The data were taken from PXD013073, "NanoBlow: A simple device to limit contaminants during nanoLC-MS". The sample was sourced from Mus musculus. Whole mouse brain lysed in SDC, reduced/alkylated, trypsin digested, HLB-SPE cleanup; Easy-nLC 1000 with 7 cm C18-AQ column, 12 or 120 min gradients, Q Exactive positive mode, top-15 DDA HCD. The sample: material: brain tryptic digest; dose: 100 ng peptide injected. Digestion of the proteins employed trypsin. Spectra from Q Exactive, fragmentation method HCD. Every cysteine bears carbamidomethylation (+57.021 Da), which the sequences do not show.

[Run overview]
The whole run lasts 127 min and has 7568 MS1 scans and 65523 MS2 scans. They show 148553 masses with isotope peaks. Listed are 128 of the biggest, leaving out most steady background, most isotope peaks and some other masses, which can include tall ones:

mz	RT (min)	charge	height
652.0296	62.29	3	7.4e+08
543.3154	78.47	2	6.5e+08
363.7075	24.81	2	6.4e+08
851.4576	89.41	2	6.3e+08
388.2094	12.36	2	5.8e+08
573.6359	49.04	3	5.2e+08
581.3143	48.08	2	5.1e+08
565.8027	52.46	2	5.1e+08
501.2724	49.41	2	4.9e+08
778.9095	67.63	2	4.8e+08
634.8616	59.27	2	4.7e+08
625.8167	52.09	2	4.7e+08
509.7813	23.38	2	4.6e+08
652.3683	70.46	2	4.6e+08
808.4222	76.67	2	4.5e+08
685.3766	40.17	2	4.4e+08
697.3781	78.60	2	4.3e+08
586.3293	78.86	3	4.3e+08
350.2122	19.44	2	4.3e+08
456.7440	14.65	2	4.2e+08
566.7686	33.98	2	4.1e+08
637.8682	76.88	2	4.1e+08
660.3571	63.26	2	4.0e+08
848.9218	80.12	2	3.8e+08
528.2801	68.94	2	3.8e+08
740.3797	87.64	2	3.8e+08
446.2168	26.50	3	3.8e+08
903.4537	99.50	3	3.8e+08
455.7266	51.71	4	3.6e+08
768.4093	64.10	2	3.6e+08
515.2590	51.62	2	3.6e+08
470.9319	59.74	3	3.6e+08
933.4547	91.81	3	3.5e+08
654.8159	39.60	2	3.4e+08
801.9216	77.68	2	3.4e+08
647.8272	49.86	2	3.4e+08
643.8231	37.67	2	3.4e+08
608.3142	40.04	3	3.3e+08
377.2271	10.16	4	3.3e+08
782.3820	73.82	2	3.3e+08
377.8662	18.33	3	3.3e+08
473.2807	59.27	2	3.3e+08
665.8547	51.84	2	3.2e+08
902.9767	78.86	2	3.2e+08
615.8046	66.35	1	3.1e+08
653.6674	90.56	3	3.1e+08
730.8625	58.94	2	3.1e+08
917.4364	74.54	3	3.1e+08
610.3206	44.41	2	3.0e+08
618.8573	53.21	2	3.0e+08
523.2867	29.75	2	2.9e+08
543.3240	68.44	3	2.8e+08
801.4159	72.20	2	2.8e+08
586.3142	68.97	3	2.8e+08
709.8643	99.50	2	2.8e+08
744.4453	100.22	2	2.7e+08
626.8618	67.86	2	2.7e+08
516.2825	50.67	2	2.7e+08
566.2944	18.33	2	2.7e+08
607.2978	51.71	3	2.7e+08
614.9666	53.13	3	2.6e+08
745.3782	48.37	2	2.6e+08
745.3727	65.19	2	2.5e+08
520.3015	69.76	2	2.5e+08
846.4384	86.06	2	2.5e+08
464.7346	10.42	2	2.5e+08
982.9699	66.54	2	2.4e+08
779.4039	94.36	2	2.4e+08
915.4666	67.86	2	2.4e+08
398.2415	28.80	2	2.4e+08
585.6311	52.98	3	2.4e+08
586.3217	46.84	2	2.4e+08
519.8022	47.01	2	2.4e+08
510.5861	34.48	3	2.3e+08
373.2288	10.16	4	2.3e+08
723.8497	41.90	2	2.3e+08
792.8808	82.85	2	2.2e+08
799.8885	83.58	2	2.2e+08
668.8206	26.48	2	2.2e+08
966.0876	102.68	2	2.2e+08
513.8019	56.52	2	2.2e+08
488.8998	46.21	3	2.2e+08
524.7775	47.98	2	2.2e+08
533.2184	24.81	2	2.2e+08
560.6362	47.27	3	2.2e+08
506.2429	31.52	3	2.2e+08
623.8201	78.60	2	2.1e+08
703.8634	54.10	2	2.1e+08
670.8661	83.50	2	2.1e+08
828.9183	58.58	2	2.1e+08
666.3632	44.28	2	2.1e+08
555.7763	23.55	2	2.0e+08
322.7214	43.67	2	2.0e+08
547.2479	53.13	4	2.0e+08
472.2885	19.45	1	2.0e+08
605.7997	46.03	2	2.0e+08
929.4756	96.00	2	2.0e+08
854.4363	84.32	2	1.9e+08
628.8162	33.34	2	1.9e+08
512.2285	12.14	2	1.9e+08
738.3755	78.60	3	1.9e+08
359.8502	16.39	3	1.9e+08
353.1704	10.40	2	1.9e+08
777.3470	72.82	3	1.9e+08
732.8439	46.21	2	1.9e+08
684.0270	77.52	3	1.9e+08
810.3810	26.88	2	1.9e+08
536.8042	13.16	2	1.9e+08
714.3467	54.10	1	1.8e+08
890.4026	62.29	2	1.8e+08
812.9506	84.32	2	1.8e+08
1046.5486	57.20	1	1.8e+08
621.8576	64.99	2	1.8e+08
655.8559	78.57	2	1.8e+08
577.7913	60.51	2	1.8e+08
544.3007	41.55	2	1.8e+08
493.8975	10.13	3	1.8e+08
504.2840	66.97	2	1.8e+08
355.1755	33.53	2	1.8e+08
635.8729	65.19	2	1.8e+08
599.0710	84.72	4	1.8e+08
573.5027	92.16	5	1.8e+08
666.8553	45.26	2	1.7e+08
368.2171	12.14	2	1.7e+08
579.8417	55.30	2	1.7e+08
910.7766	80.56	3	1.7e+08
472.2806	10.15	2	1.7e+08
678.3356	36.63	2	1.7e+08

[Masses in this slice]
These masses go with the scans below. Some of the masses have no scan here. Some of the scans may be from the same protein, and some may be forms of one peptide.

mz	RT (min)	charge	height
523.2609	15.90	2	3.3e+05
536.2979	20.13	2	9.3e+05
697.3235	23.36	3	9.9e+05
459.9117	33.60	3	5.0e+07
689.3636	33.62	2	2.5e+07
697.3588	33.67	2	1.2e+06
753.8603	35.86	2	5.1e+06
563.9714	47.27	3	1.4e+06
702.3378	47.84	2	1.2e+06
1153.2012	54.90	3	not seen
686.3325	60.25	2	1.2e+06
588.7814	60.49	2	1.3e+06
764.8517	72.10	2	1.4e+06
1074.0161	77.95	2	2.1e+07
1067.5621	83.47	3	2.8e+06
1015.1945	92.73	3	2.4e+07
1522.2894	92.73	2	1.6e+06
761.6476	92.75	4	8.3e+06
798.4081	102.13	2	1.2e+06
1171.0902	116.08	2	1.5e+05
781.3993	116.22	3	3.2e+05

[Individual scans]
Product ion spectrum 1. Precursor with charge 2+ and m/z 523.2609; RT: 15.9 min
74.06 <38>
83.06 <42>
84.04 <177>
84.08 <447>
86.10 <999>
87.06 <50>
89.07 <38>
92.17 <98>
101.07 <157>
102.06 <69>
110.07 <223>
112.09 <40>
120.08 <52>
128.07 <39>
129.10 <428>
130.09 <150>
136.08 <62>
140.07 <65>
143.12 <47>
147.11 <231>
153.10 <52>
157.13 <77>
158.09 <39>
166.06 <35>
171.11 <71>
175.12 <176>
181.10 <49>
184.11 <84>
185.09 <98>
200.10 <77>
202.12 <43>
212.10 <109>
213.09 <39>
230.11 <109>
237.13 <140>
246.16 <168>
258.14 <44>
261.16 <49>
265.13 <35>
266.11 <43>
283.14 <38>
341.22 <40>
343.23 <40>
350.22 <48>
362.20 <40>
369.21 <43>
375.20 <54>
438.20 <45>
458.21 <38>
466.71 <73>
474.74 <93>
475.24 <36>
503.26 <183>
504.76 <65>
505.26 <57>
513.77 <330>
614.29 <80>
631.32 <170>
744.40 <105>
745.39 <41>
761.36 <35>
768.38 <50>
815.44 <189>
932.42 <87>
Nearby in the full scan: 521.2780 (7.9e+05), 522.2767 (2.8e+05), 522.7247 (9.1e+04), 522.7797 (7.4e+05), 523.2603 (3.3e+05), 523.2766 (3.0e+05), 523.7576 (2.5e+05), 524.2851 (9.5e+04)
Suggested sequence: LGNDFHTNK
Conf.: 98%
Protein: Small ribosomal subunit protein eS17 (Rps17, P63276)
Fragment ions: 74.06 = imm(T), 84.08 = imm(K-17), 86.10 = imm(L/I), 87.06 = imm(N), 110.07 = imm(H), 120.08 = imm(F), 129.10 = y1-18, 130.09 = y1-17, 143.12 = a2, 147.11 = y1, 153.10 = b2-18, 171.11 = b2, 261.16 = y2, 362.20 = y3, 438.20 = y7^2, 458.21 = y8-17^2, 466.71 = y8^2, 761.36 = y6, 932.42 = y8

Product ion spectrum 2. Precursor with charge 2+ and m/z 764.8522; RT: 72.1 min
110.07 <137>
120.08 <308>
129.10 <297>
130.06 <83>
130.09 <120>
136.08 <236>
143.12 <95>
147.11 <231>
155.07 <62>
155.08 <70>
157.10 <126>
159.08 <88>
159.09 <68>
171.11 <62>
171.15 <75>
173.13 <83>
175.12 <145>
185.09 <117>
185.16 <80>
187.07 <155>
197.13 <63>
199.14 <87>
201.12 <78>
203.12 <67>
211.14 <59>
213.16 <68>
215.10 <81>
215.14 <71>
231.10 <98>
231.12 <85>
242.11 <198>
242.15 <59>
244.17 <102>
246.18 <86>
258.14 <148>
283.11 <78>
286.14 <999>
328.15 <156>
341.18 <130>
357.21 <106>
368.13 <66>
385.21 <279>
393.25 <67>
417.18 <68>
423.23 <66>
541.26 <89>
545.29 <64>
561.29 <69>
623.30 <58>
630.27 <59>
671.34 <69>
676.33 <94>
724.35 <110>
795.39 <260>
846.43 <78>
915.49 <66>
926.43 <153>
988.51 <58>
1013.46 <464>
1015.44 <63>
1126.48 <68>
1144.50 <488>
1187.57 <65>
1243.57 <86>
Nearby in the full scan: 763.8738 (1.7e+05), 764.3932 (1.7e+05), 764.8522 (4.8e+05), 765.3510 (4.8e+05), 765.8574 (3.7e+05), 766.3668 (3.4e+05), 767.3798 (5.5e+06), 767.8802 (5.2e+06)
Suggested sequence: ADVVMSMATDDFVK
Conf.: 99%
Protein: Hydroxysteroid dehydrogenase-like protein 2 (Hsdl2, Q2TPA8)
Fragment ions: 120.08 = imm(F), 129.10 = y1-18, 130.09 = y1-17, 147.11 = y1, 159.08 = a2, 171.15 = int VV-28, 187.07 = b2, 199.14 = int VV, 203.12 = int VM-28, 215.10 = int DV, 231.12 = int VM, 246.18 = y2, 258.14 = a3, 286.14 = b3, 357.21 = a4, 385.21 = b4, 393.25 = y3, 623.30 = y5, 724.35 = y6, 795.39 = y7, 926.43 = y8, 1013.46 = y9, 1126.48 = y10-18, 1144.50 = y10, 1243.57 = y11

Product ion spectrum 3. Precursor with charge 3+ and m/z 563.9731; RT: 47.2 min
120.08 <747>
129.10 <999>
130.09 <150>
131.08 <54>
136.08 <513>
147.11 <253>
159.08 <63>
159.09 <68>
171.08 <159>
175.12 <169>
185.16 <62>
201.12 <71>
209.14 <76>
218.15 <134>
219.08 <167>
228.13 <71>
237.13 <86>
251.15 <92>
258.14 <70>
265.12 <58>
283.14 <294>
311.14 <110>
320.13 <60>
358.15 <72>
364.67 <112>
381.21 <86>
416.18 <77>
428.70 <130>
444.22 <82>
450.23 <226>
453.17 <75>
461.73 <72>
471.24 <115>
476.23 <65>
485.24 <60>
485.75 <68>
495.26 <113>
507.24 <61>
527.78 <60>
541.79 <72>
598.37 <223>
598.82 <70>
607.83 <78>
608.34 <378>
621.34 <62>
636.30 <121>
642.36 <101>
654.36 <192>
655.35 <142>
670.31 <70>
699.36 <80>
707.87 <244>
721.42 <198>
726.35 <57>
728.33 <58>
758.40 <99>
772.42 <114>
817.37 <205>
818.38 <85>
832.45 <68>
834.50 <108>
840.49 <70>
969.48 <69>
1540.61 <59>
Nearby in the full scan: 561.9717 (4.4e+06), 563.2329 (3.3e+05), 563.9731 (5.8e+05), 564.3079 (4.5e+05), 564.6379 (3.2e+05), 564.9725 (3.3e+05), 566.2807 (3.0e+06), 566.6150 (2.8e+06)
Suggested sequence: FKAEHDQLLLNYAK
Conf.: 99%
Protein: Lamin-B1 (Lmnb1, P14733)
Fragment ions: 120.08 = imm(F), 129.10 = y1-18, 130.09 = y1-17, 136.08 = imm(Y), 147.11 = y1, 201.12 = y2-17, 218.15 = y2, 228.13 = int LN, 364.67 = b6^2, 381.21 = y3, 428.70 = b7^2, 453.17 = int AEHD, 476.23 = b8-18^2, 485.24 = b8^2, 495.26 = y4, 541.79 = b9^2, 598.82 = y10-18^2, 607.83 = y10^2, 608.34 = y5, 655.35 = b11^2, 699.36 = y12-17^2, 707.87 = y12^2, 721.42 = y6, 728.33 = b6, 834.50 = y7, 969.48 = b8

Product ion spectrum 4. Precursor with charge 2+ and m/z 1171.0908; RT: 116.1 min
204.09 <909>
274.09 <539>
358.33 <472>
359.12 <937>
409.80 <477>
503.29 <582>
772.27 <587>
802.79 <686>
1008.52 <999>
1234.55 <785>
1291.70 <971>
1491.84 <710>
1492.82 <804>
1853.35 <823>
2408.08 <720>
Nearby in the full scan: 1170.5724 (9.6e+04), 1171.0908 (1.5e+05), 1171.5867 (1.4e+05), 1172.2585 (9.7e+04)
Suggested sequence: DQDLNTYSLLAVFAATDGGITR
Conf.: 60%
Protein: Voltage-dependent calcium channel subunit alpha-2/delta-2 (Cacna2d2, Q6PHS9), if the peptide is right
Fragment ions: 359.12 = b3, 503.29 = y5, 1008.52 = y10, 1291.70 = y13

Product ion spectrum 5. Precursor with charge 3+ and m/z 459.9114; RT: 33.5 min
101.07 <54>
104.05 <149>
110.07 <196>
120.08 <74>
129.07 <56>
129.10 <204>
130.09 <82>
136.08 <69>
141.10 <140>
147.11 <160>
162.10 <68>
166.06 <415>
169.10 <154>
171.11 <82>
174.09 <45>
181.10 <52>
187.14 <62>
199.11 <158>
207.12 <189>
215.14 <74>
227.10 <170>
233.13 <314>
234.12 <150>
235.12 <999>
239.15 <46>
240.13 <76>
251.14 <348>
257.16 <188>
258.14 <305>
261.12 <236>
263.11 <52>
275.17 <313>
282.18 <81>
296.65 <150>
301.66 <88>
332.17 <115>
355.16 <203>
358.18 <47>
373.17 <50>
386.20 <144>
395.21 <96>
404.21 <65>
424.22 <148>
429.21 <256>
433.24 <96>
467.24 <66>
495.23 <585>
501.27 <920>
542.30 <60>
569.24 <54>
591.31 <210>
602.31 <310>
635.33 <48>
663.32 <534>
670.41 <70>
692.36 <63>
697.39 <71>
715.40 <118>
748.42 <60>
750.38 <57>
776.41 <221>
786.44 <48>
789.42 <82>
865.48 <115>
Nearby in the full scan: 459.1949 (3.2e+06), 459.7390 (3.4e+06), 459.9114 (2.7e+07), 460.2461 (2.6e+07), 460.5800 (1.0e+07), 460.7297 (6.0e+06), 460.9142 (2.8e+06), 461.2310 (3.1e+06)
Suggested sequence: PHPYPALTPEQK
Conf.: 99%
Protein: Fructose-bisphosphate aldolase A (Aldoa, P05064)
Fragment ions: 101.07 = imm(Q), 110.07 = imm(H), 129.10 = y1-18, 130.09 = y1-17, 136.08 = imm(Y), 141.10 = int PA-28, 147.11 = y1, 169.10 = int PA, 171.11 = int TP-28, 181.10 = int TP-18, 187.14 = int LT-28, 199.11 = int TP, 207.12 = a2, 215.14 = int LT, 227.10 = int PE, 233.13 = int PY-28, 235.12 = b2, 251.14 = y4^2, 257.16 = y2-18, 258.14 = y2-17, 261.12 = int PY, 275.17 = y2, 282.18 = int PAL, 296.65 = b5^2, 301.66 = y5^2, 332.17 = b3, 355.16 = int PEQ, 358.18 = int PYP, 386.20 = y3-18, 429.21 = int PYPA, 433.24 = y8-18^2, 467.24 = a4, 495.23 = b4, 501.27 = y4, 542.30 = int PYPAL, 602.31 = y5, 635.33 = a6, 663.32 = b6, 697.39 = y6-18, 715.40 = y6, 748.42 = a7, 776.41 = b7, 786.44 = y7, 865.48 = y8-18

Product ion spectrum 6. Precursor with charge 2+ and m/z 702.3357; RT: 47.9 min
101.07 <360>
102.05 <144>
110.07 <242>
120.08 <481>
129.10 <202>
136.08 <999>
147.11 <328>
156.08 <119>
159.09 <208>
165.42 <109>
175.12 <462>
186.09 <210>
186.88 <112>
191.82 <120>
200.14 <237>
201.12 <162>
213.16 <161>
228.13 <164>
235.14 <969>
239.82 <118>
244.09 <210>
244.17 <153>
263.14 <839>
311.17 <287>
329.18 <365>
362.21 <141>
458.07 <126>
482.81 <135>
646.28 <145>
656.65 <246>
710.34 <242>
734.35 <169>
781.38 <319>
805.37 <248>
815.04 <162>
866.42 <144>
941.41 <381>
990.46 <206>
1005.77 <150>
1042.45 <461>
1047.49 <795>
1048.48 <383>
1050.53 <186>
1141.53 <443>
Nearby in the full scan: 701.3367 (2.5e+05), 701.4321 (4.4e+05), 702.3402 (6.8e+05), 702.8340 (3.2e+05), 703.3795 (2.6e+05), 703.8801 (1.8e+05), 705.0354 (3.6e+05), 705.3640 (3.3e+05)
Suggested sequence: YVVTCAGLYSDR
Conf.: 99%
Protein: L-2-hydroxyglutarate dehydrogenase, mitochondrial (L2hgdh, Q91YP0)
Fragment ions: 136.08 = imm(Y), 175.12 = y1, 201.12 = int VT, 235.14 = a2, 263.14 = b2, 362.21 = b3, 710.34 = y6, 781.38 = y7, 941.41 = y8, 1042.45 = y9, 1141.53 = y10

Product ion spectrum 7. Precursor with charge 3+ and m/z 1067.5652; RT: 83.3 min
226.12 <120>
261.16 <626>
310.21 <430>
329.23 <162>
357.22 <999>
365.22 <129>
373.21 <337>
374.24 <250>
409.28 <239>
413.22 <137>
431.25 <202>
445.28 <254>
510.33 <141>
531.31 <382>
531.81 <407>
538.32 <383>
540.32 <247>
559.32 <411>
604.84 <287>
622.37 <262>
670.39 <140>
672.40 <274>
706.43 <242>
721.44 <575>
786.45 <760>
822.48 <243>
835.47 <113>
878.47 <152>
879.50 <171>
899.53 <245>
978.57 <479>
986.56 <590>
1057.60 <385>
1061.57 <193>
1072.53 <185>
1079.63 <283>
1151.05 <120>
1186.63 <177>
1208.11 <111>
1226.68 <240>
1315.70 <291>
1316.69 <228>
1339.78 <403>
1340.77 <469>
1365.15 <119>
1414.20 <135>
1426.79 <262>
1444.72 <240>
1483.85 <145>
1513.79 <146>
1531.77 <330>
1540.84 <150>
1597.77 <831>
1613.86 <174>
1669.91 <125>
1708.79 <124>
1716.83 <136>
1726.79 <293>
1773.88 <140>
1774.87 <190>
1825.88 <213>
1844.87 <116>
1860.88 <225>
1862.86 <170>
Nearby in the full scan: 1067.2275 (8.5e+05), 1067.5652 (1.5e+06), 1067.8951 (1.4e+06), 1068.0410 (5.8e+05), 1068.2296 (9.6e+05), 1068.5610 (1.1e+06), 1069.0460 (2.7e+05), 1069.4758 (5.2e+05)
Suggested sequence: RTVPPAVTGVTFLSGGQSEEEASINLNAINK isolated at M+1
Conf.: 90%
Protein: Fructose-bisphosphate aldolase A (Aldoa, P05064)
Fragment ions: 261.16 = y2, 329.23 = a3, 357.22 = b3, 365.22 = int VPPA, 374.24 = y3, 413.22 = int NLNA, 431.25 = b9-18^2, 445.28 = y4, 531.31 = b11-18^2, 531.81 = b11-17^2, 540.32 = b11^2, 559.32 = y5, 604.84 = b12-18^2, 622.37 = b6, 670.39 = b13^2, 672.40 = y6, 721.44 = b7, 786.45 = y7, 822.48 = b8, 878.47 = b18^2, 879.50 = b9, 899.53 = y8, 978.57 = b10, 986.56 = y9, 1057.60 = y10, 1079.63 = b11, 1151.05 = b23^2, 1186.63 = y11, 1226.68 = b12, 1315.70 = y12, 1339.78 = b13, 1340.77 = b13 iso1, 1426.79 = b14, 1444.72 = y13, 1483.85 = b15, 1513.79 = y30-17^2, 1531.77 = y14, 1540.84 = b16, 1716.83 = y16, 1773.88 = y17, 1774.87 = y17 iso1, 1860.88 = y18

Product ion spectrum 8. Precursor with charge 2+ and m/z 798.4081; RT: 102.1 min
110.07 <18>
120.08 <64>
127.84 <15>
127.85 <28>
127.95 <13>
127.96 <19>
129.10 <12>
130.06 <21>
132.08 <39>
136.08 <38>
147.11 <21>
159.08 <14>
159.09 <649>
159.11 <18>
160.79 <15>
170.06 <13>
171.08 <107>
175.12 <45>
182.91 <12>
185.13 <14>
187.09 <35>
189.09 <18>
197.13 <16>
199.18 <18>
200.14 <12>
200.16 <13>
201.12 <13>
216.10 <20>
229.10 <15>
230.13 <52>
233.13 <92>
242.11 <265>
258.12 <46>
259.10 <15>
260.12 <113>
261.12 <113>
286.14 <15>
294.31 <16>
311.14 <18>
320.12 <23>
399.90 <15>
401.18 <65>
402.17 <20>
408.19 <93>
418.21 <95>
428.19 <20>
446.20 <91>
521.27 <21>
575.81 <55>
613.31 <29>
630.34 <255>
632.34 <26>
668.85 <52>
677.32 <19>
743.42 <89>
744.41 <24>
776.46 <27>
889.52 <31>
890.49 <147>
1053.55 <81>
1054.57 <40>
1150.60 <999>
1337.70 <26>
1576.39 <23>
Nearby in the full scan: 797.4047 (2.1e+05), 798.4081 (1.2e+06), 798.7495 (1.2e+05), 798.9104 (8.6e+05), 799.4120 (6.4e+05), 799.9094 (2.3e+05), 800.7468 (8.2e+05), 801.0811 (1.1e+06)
Suggested sequence: STAWPYFLPMLNR
Conf.: 99%
Protein: V-type proton ATPase subunit H (Atp6v1h, Q8BVE3)
Fragment ions: 120.08 = imm(F), 136.08 = imm(Y), 159.09 = imm(W), 171.08 = b2-18, 175.12 = y1, 189.09 = b2, 229.10 = int PM, 230.13 = int AW-28, 233.13 = int PY-28, 242.11 = b3-18, 258.12 = int AW, 260.12 = b3, 261.12 = int PY, 311.14 = int YF, 408.19 = int PYF, 418.21 = a4, 428.19 = b4-18, 446.20 = b4, 575.81 = y9^2, 613.31 = y5-17, 630.34 = y5, 668.85 = y10^2, 743.42 = y6, 890.49 = y7, 1053.55 = y8, 1150.60 = y9

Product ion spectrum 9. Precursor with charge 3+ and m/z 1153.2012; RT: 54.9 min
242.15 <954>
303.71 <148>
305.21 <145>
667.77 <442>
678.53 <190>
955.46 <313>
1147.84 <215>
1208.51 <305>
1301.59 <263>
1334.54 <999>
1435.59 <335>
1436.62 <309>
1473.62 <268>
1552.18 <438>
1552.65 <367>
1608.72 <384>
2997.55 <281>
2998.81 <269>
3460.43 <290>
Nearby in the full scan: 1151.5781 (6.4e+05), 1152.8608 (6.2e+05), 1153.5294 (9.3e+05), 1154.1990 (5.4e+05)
Suggested sequence: LQLGTSQEGQGQ(deam)TGSHGELLTPTAGGPAAGCCCR
Conf.: 35%
Competing matches: LQLGTSQ(deam)EGQGQTGSHGELLTPTAGGPAAGCCCR 5%; LQLGTSQEGQ(deam)GQTGSHGELLTPTAGGPAAGCCCR 5%
Same sequence; the site is what is uncertain.
Protein: Calcium/calmodulin-dependent protein kinase type 1 (Camk1, Q91YS8), if the peptide is right
Fragment ions (best match): 242.15 = b2, 667.77 = y13^2, 955.46 = b19^2, 1208.51 = y24^2, 1334.54 = y13, 1435.59 = y14, 1552.18 = y31^2, 1608.72 = y32^2

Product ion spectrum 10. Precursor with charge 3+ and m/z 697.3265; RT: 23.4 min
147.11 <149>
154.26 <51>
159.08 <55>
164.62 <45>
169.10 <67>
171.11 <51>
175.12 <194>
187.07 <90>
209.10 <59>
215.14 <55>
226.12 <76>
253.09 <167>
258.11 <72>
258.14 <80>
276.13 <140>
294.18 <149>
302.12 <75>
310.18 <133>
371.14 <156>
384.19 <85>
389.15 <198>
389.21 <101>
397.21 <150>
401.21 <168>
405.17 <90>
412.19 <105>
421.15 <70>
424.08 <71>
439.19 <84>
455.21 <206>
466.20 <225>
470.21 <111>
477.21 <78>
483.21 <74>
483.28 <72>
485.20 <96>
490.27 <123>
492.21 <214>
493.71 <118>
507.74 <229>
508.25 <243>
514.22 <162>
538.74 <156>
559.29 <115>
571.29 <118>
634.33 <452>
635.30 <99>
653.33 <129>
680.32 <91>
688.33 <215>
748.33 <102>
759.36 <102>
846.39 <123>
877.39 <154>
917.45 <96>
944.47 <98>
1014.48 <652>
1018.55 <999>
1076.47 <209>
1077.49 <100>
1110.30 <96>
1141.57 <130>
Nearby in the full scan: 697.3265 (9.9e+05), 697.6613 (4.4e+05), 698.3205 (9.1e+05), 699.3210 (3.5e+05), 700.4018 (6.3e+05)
Suggested sequence: HAAGEPAGGEQAPASAESAPER
Conf.: 99%
Protein: APC membrane recruitment protein 2 (Amer2, Q8CCJ4)
Fragment ions: 175.12 = y1, 209.10 = b2, 226.12 = int PAG, 258.11 = int AGE, 384.19 = y3-17, 401.21 = y3, 412.19 = int PAGGE, 439.19 = b10^2, 466.20 = b5, 507.74 = y10^2, 508.25 = y10^2 iso1, 538.74 = b12^2, 559.29 = y5, 688.33 = y6, 748.33 = b9, 759.36 = y7, 846.39 = y8, 877.39 = b10, 917.45 = y9, 1014.48 = y10, 1076.47 = b12

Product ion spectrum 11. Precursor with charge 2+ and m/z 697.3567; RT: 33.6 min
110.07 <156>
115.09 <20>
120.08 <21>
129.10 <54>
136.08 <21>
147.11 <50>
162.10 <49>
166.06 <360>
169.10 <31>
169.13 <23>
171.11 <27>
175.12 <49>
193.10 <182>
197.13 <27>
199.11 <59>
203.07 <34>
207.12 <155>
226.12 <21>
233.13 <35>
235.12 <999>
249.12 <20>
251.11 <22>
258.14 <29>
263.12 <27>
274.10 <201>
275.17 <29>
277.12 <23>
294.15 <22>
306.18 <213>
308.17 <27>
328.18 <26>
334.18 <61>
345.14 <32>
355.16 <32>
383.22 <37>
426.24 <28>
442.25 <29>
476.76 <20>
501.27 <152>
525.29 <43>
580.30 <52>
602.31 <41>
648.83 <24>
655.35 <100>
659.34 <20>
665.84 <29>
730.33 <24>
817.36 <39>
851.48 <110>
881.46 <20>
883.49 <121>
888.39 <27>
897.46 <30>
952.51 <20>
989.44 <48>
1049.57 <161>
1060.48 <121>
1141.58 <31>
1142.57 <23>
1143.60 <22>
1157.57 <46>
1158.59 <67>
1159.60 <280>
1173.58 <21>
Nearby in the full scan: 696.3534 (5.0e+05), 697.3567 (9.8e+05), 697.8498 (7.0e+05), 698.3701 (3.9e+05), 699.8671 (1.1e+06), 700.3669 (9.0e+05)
Against scan 5, this peptide measures about 15.99 Da heavier. Recurring here: scan 5's b2, y1, y2, y4 and y5.
Suggested sequence: PHP(ox)YPALTPEQK
Conf.: 75%
Protein: Fructose-bisphosphate aldolase A (Aldoa, P05064), if the peptide is right
Fragment ions: 110.07 = imm(H), 129.10 = y1-18, 136.08 = imm(Y), 147.11 = y1, 169.10 = int PA, 171.11 = int TP-28, 199.11 = int TP, 207.12 = a2, 235.12 = b2, 249.12 = int P(ox)Y-28, 251.11 = int HP(ox), 258.14 = y2-17, 275.17 = y2, 277.12 = int P(ox)Y, 355.16 = int PEQ, 442.25 = y8^2, 501.27 = y4, 580.30 = y10^2, 602.31 = y5, 648.83 = y11^2, 659.34 = int P(ox)YPALT, 883.49 = y8, 1141.58 = y10-18, 1142.57 = y10-17, 1159.60 = y10

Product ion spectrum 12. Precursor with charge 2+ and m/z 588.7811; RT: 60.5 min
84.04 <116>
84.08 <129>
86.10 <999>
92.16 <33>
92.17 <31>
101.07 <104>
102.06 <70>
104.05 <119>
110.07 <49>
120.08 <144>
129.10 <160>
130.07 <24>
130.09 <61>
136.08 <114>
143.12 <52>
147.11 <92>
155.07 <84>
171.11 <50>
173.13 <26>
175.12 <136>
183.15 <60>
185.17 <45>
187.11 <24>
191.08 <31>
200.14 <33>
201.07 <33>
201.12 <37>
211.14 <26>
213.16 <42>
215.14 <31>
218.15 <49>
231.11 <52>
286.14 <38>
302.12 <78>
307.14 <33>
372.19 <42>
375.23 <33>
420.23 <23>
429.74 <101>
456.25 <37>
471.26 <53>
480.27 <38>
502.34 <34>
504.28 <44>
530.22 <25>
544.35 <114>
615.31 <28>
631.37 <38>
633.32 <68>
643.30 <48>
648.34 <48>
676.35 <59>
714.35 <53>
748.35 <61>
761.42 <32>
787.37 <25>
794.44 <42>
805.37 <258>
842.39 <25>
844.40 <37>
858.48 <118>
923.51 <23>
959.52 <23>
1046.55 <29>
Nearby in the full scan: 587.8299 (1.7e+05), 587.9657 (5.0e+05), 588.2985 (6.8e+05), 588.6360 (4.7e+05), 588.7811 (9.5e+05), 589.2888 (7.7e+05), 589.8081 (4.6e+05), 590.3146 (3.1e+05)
Suggested sequence: LGGSGVENQCR
Conf.: 60%
Competing matches: KDQDAGSEQAK 5%
Another sequence also explains some of the peaks.
Protein: Hydroxysteroid dehydrogenase-like protein 2 (Hsdl2, Q2TPA8), if the peptide is right
Fragment ions (best match): 84.04 = imm(E-18), 86.10 = imm(L/I), 101.07 = imm(Q), 102.06 = imm(E), 143.12 = a2, 171.11 = b2, 175.12 = y1, 200.14 = a3, 286.14 = int GVE, 372.19 = b5, 471.26 = b6, 714.35 = b8, 787.37 = y6-18, 805.37 = y6, 842.39 = b9

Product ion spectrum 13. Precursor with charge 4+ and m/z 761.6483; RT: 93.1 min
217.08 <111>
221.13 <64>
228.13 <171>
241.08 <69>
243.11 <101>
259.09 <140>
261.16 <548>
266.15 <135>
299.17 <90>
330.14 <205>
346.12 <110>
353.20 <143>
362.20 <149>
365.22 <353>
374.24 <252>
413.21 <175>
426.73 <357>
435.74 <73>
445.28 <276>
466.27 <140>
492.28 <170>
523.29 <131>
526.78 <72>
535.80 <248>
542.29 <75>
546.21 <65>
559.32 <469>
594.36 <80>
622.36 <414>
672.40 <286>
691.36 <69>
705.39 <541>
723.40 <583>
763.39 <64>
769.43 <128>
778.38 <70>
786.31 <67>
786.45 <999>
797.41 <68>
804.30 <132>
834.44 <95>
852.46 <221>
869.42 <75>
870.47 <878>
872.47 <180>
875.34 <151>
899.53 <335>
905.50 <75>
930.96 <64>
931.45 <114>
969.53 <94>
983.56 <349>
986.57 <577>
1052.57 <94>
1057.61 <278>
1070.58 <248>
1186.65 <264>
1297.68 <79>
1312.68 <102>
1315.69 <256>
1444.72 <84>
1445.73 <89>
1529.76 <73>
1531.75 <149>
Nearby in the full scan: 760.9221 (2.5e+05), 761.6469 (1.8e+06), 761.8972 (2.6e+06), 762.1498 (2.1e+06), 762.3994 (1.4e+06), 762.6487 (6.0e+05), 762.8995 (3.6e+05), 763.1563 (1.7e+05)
Suggested sequence: TVPPAVTGVTFLSGGQSEEEASINLNAINK
Conf.: 99%
Protein: Fructose-bisphosphate aldolase A (Aldoa, P05064)
Fragment ions: 217.08 = int SE, 228.13 = int IN, 241.08 = int EE-18, 243.11 = int GGQ, 259.09 = int EE, 261.16 = y2, 266.15 = int PPA, 299.17 = int LNA, 330.14 = int SGGQ, 346.12 = int SEE, 362.20 = int TFL, 365.22 = int VPPA, 374.24 = y3, 413.21 = int NLNA, 445.28 = y4, 466.27 = b5, 523.29 = int PPAVTG, 542.29 = y5-17, 559.32 = y5, 672.40 = y6, 705.39 = b8-18, 723.40 = b8, 769.43 = y7-17, 786.45 = y7, 899.53 = y8, 905.50 = b10-18, 930.96 = y18^2, 969.53 = y9-17, 986.57 = y9, 1052.57 = b11-18, 1057.61 = y10, 1070.58 = b11, 1186.65 = y11, 1297.68 = y12-18, 1315.69 = y12, 1444.72 = y13, 1445.73 = y13 iso1, 1531.75 = y14

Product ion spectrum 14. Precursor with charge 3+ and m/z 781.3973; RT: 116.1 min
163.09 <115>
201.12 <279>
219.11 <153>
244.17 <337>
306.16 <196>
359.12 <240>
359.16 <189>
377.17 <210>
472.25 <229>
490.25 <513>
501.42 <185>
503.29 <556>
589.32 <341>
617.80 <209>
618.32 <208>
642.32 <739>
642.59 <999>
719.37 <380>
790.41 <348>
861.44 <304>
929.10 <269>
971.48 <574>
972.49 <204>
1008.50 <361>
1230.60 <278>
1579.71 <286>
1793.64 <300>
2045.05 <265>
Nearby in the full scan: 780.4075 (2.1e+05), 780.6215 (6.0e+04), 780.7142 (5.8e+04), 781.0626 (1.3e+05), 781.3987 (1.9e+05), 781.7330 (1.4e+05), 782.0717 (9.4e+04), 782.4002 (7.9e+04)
Suggested sequence: DQDLNTYSLLAVFAATDGGITR isolated at M+1
Conf.: 85%
Protein: Voltage-dependent calcium channel subunit alpha-2/delta-2 (Cacna2d2, Q6PHS9)
Fragment ions: 359.12 = b3, 359.16 = int AATD, 503.29 = y5, 618.32 = y6, 719.37 = y7, 790.41 = y8, 861.44 = y9, 1008.50 = y10

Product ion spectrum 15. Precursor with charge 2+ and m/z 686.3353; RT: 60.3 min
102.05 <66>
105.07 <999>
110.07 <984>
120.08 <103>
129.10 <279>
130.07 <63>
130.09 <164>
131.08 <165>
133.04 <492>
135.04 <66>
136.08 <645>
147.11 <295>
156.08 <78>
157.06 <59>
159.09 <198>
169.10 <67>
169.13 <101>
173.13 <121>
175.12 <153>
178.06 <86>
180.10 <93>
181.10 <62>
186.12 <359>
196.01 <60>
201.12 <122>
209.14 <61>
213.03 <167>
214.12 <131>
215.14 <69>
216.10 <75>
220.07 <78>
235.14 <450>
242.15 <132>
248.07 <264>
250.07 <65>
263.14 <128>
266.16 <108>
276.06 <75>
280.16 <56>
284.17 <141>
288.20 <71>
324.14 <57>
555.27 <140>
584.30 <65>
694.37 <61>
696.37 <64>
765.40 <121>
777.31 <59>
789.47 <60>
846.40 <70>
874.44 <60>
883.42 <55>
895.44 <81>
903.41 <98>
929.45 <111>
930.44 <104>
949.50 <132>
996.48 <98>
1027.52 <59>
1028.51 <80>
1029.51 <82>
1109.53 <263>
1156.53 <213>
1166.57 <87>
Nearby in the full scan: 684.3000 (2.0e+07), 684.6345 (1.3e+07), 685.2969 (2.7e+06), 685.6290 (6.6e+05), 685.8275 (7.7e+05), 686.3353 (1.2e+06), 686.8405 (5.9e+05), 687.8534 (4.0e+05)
Suggested sequence: VYCCDLTTLVK
Conf.: 90%
Protein: Chimaerin (Chn2, Q3V2R3)
Fragment ions: 129.10 = y1-18, 130.09 = y1-17, 133.04 = imm(C(cam)), 136.08 = imm(Y), 147.11 = y1, 235.14 = a2, 263.14 = b2, 555.27 = y9^2, 789.47 = y7, 949.50 = y8, 1109.53 = y9

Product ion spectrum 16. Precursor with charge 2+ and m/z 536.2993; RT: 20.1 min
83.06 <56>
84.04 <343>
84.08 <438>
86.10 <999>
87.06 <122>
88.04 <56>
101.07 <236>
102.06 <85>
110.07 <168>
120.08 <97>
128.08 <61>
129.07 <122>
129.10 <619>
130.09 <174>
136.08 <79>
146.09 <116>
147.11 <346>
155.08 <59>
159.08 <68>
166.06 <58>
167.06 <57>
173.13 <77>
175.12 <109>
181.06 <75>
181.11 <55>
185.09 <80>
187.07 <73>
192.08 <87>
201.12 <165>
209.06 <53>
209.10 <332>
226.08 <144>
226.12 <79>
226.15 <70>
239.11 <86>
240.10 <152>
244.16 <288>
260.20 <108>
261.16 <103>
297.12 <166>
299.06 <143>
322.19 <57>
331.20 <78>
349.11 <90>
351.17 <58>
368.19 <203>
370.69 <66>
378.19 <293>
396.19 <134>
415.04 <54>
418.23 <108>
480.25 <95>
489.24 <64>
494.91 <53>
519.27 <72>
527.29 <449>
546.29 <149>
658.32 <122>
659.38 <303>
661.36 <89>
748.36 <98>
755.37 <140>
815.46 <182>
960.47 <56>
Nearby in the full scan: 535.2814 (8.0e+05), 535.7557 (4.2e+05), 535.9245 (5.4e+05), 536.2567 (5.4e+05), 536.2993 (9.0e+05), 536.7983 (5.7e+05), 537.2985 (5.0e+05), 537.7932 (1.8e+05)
Suggested sequence: QQGVLQSSPK
Conf.: 99%
Protein: Phospholipid phosphatase-related protein type 4 (Plppr4, Q7TME0)
Fragment ions: 84.04 = imm(Q-17), 84.08 = imm(K-17), 86.10 = imm(L/I), 101.07 = a1, 129.10 = y1-18, 130.09 = y1-17, 147.11 = y1, 226.15 = y2-18, 239.11 = b2-18, 240.10 = b2-17, 244.16 = y2, 297.12 = b3-17, 331.20 = y3, 396.19 = b4-17, 418.23 = y4, 527.29 = parent-18^2, 546.29 = y5, 659.38 = y6, 815.46 = y8

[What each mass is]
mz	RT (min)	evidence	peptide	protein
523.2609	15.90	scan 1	LGNDFHTNK	Rps17
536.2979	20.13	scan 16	QQGVLQSSPK	Plppr4
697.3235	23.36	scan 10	HAAGEPAGGEQAPASAESAPER	Amer2
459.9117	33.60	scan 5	PHPYPALTPEQK	Aldoa
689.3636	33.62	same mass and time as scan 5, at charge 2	PHPYPALTPEQK	Aldoa
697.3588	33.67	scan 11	PHP(ox)YPALTPEQK (uncertain)	Aldoa, if the peptide is right
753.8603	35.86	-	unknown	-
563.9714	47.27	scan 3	FKAEHDQLLLNYAK	Lmnb1
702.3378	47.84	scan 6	YVVTCAGLYSDR	L2hgdh
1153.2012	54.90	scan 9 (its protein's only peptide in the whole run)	LQLGTSQEGQGQ(deam)TGSHGELLTPTAGGPAAGCCCR (only a guess)	Camk1, if the peptide is right (rests on one peptide)
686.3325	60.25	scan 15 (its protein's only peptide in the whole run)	VYCCDLTTLVK	Chn2 (rests on one peptide)
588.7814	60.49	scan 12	LGGSGVENQCR (uncertain)	Hsdl2, if the peptide is right
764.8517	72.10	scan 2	ADVVMSMATDDFVK	Hsdl2
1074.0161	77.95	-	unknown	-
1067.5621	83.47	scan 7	RTVPPAVTGVTFLSGGQSEEEASINLNAINK isolated at M+1	Aldoa
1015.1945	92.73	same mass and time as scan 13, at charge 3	TVPPAVTGVTFLSGGQSEEEASINLNAINK	Aldoa
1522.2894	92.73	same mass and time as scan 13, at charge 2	TVPPAVTGVTFLSGGQSEEEASINLNAINK	Aldoa
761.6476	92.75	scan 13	TVPPAVTGVTFLSGGQSEEEASINLNAINK	Aldoa
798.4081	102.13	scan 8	STAWPYFLPMLNR	Atp6v1h
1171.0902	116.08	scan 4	DQDLNTYSLLAVFAATDGGITR (uncertain)	Cacna2d2, if the peptide is right
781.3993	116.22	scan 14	DQDLNTYSLLAVFAATDGGITR isolated at M+1	Cacna2d2

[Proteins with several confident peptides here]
- Scans 5, 7 and 13: 3 peptides of Fructose-bisphosphate aldolase A (Aldoa, P05064). These scans cover residues 2-13 and 259-289 of its 364 residues. Scan 11 may belong here too.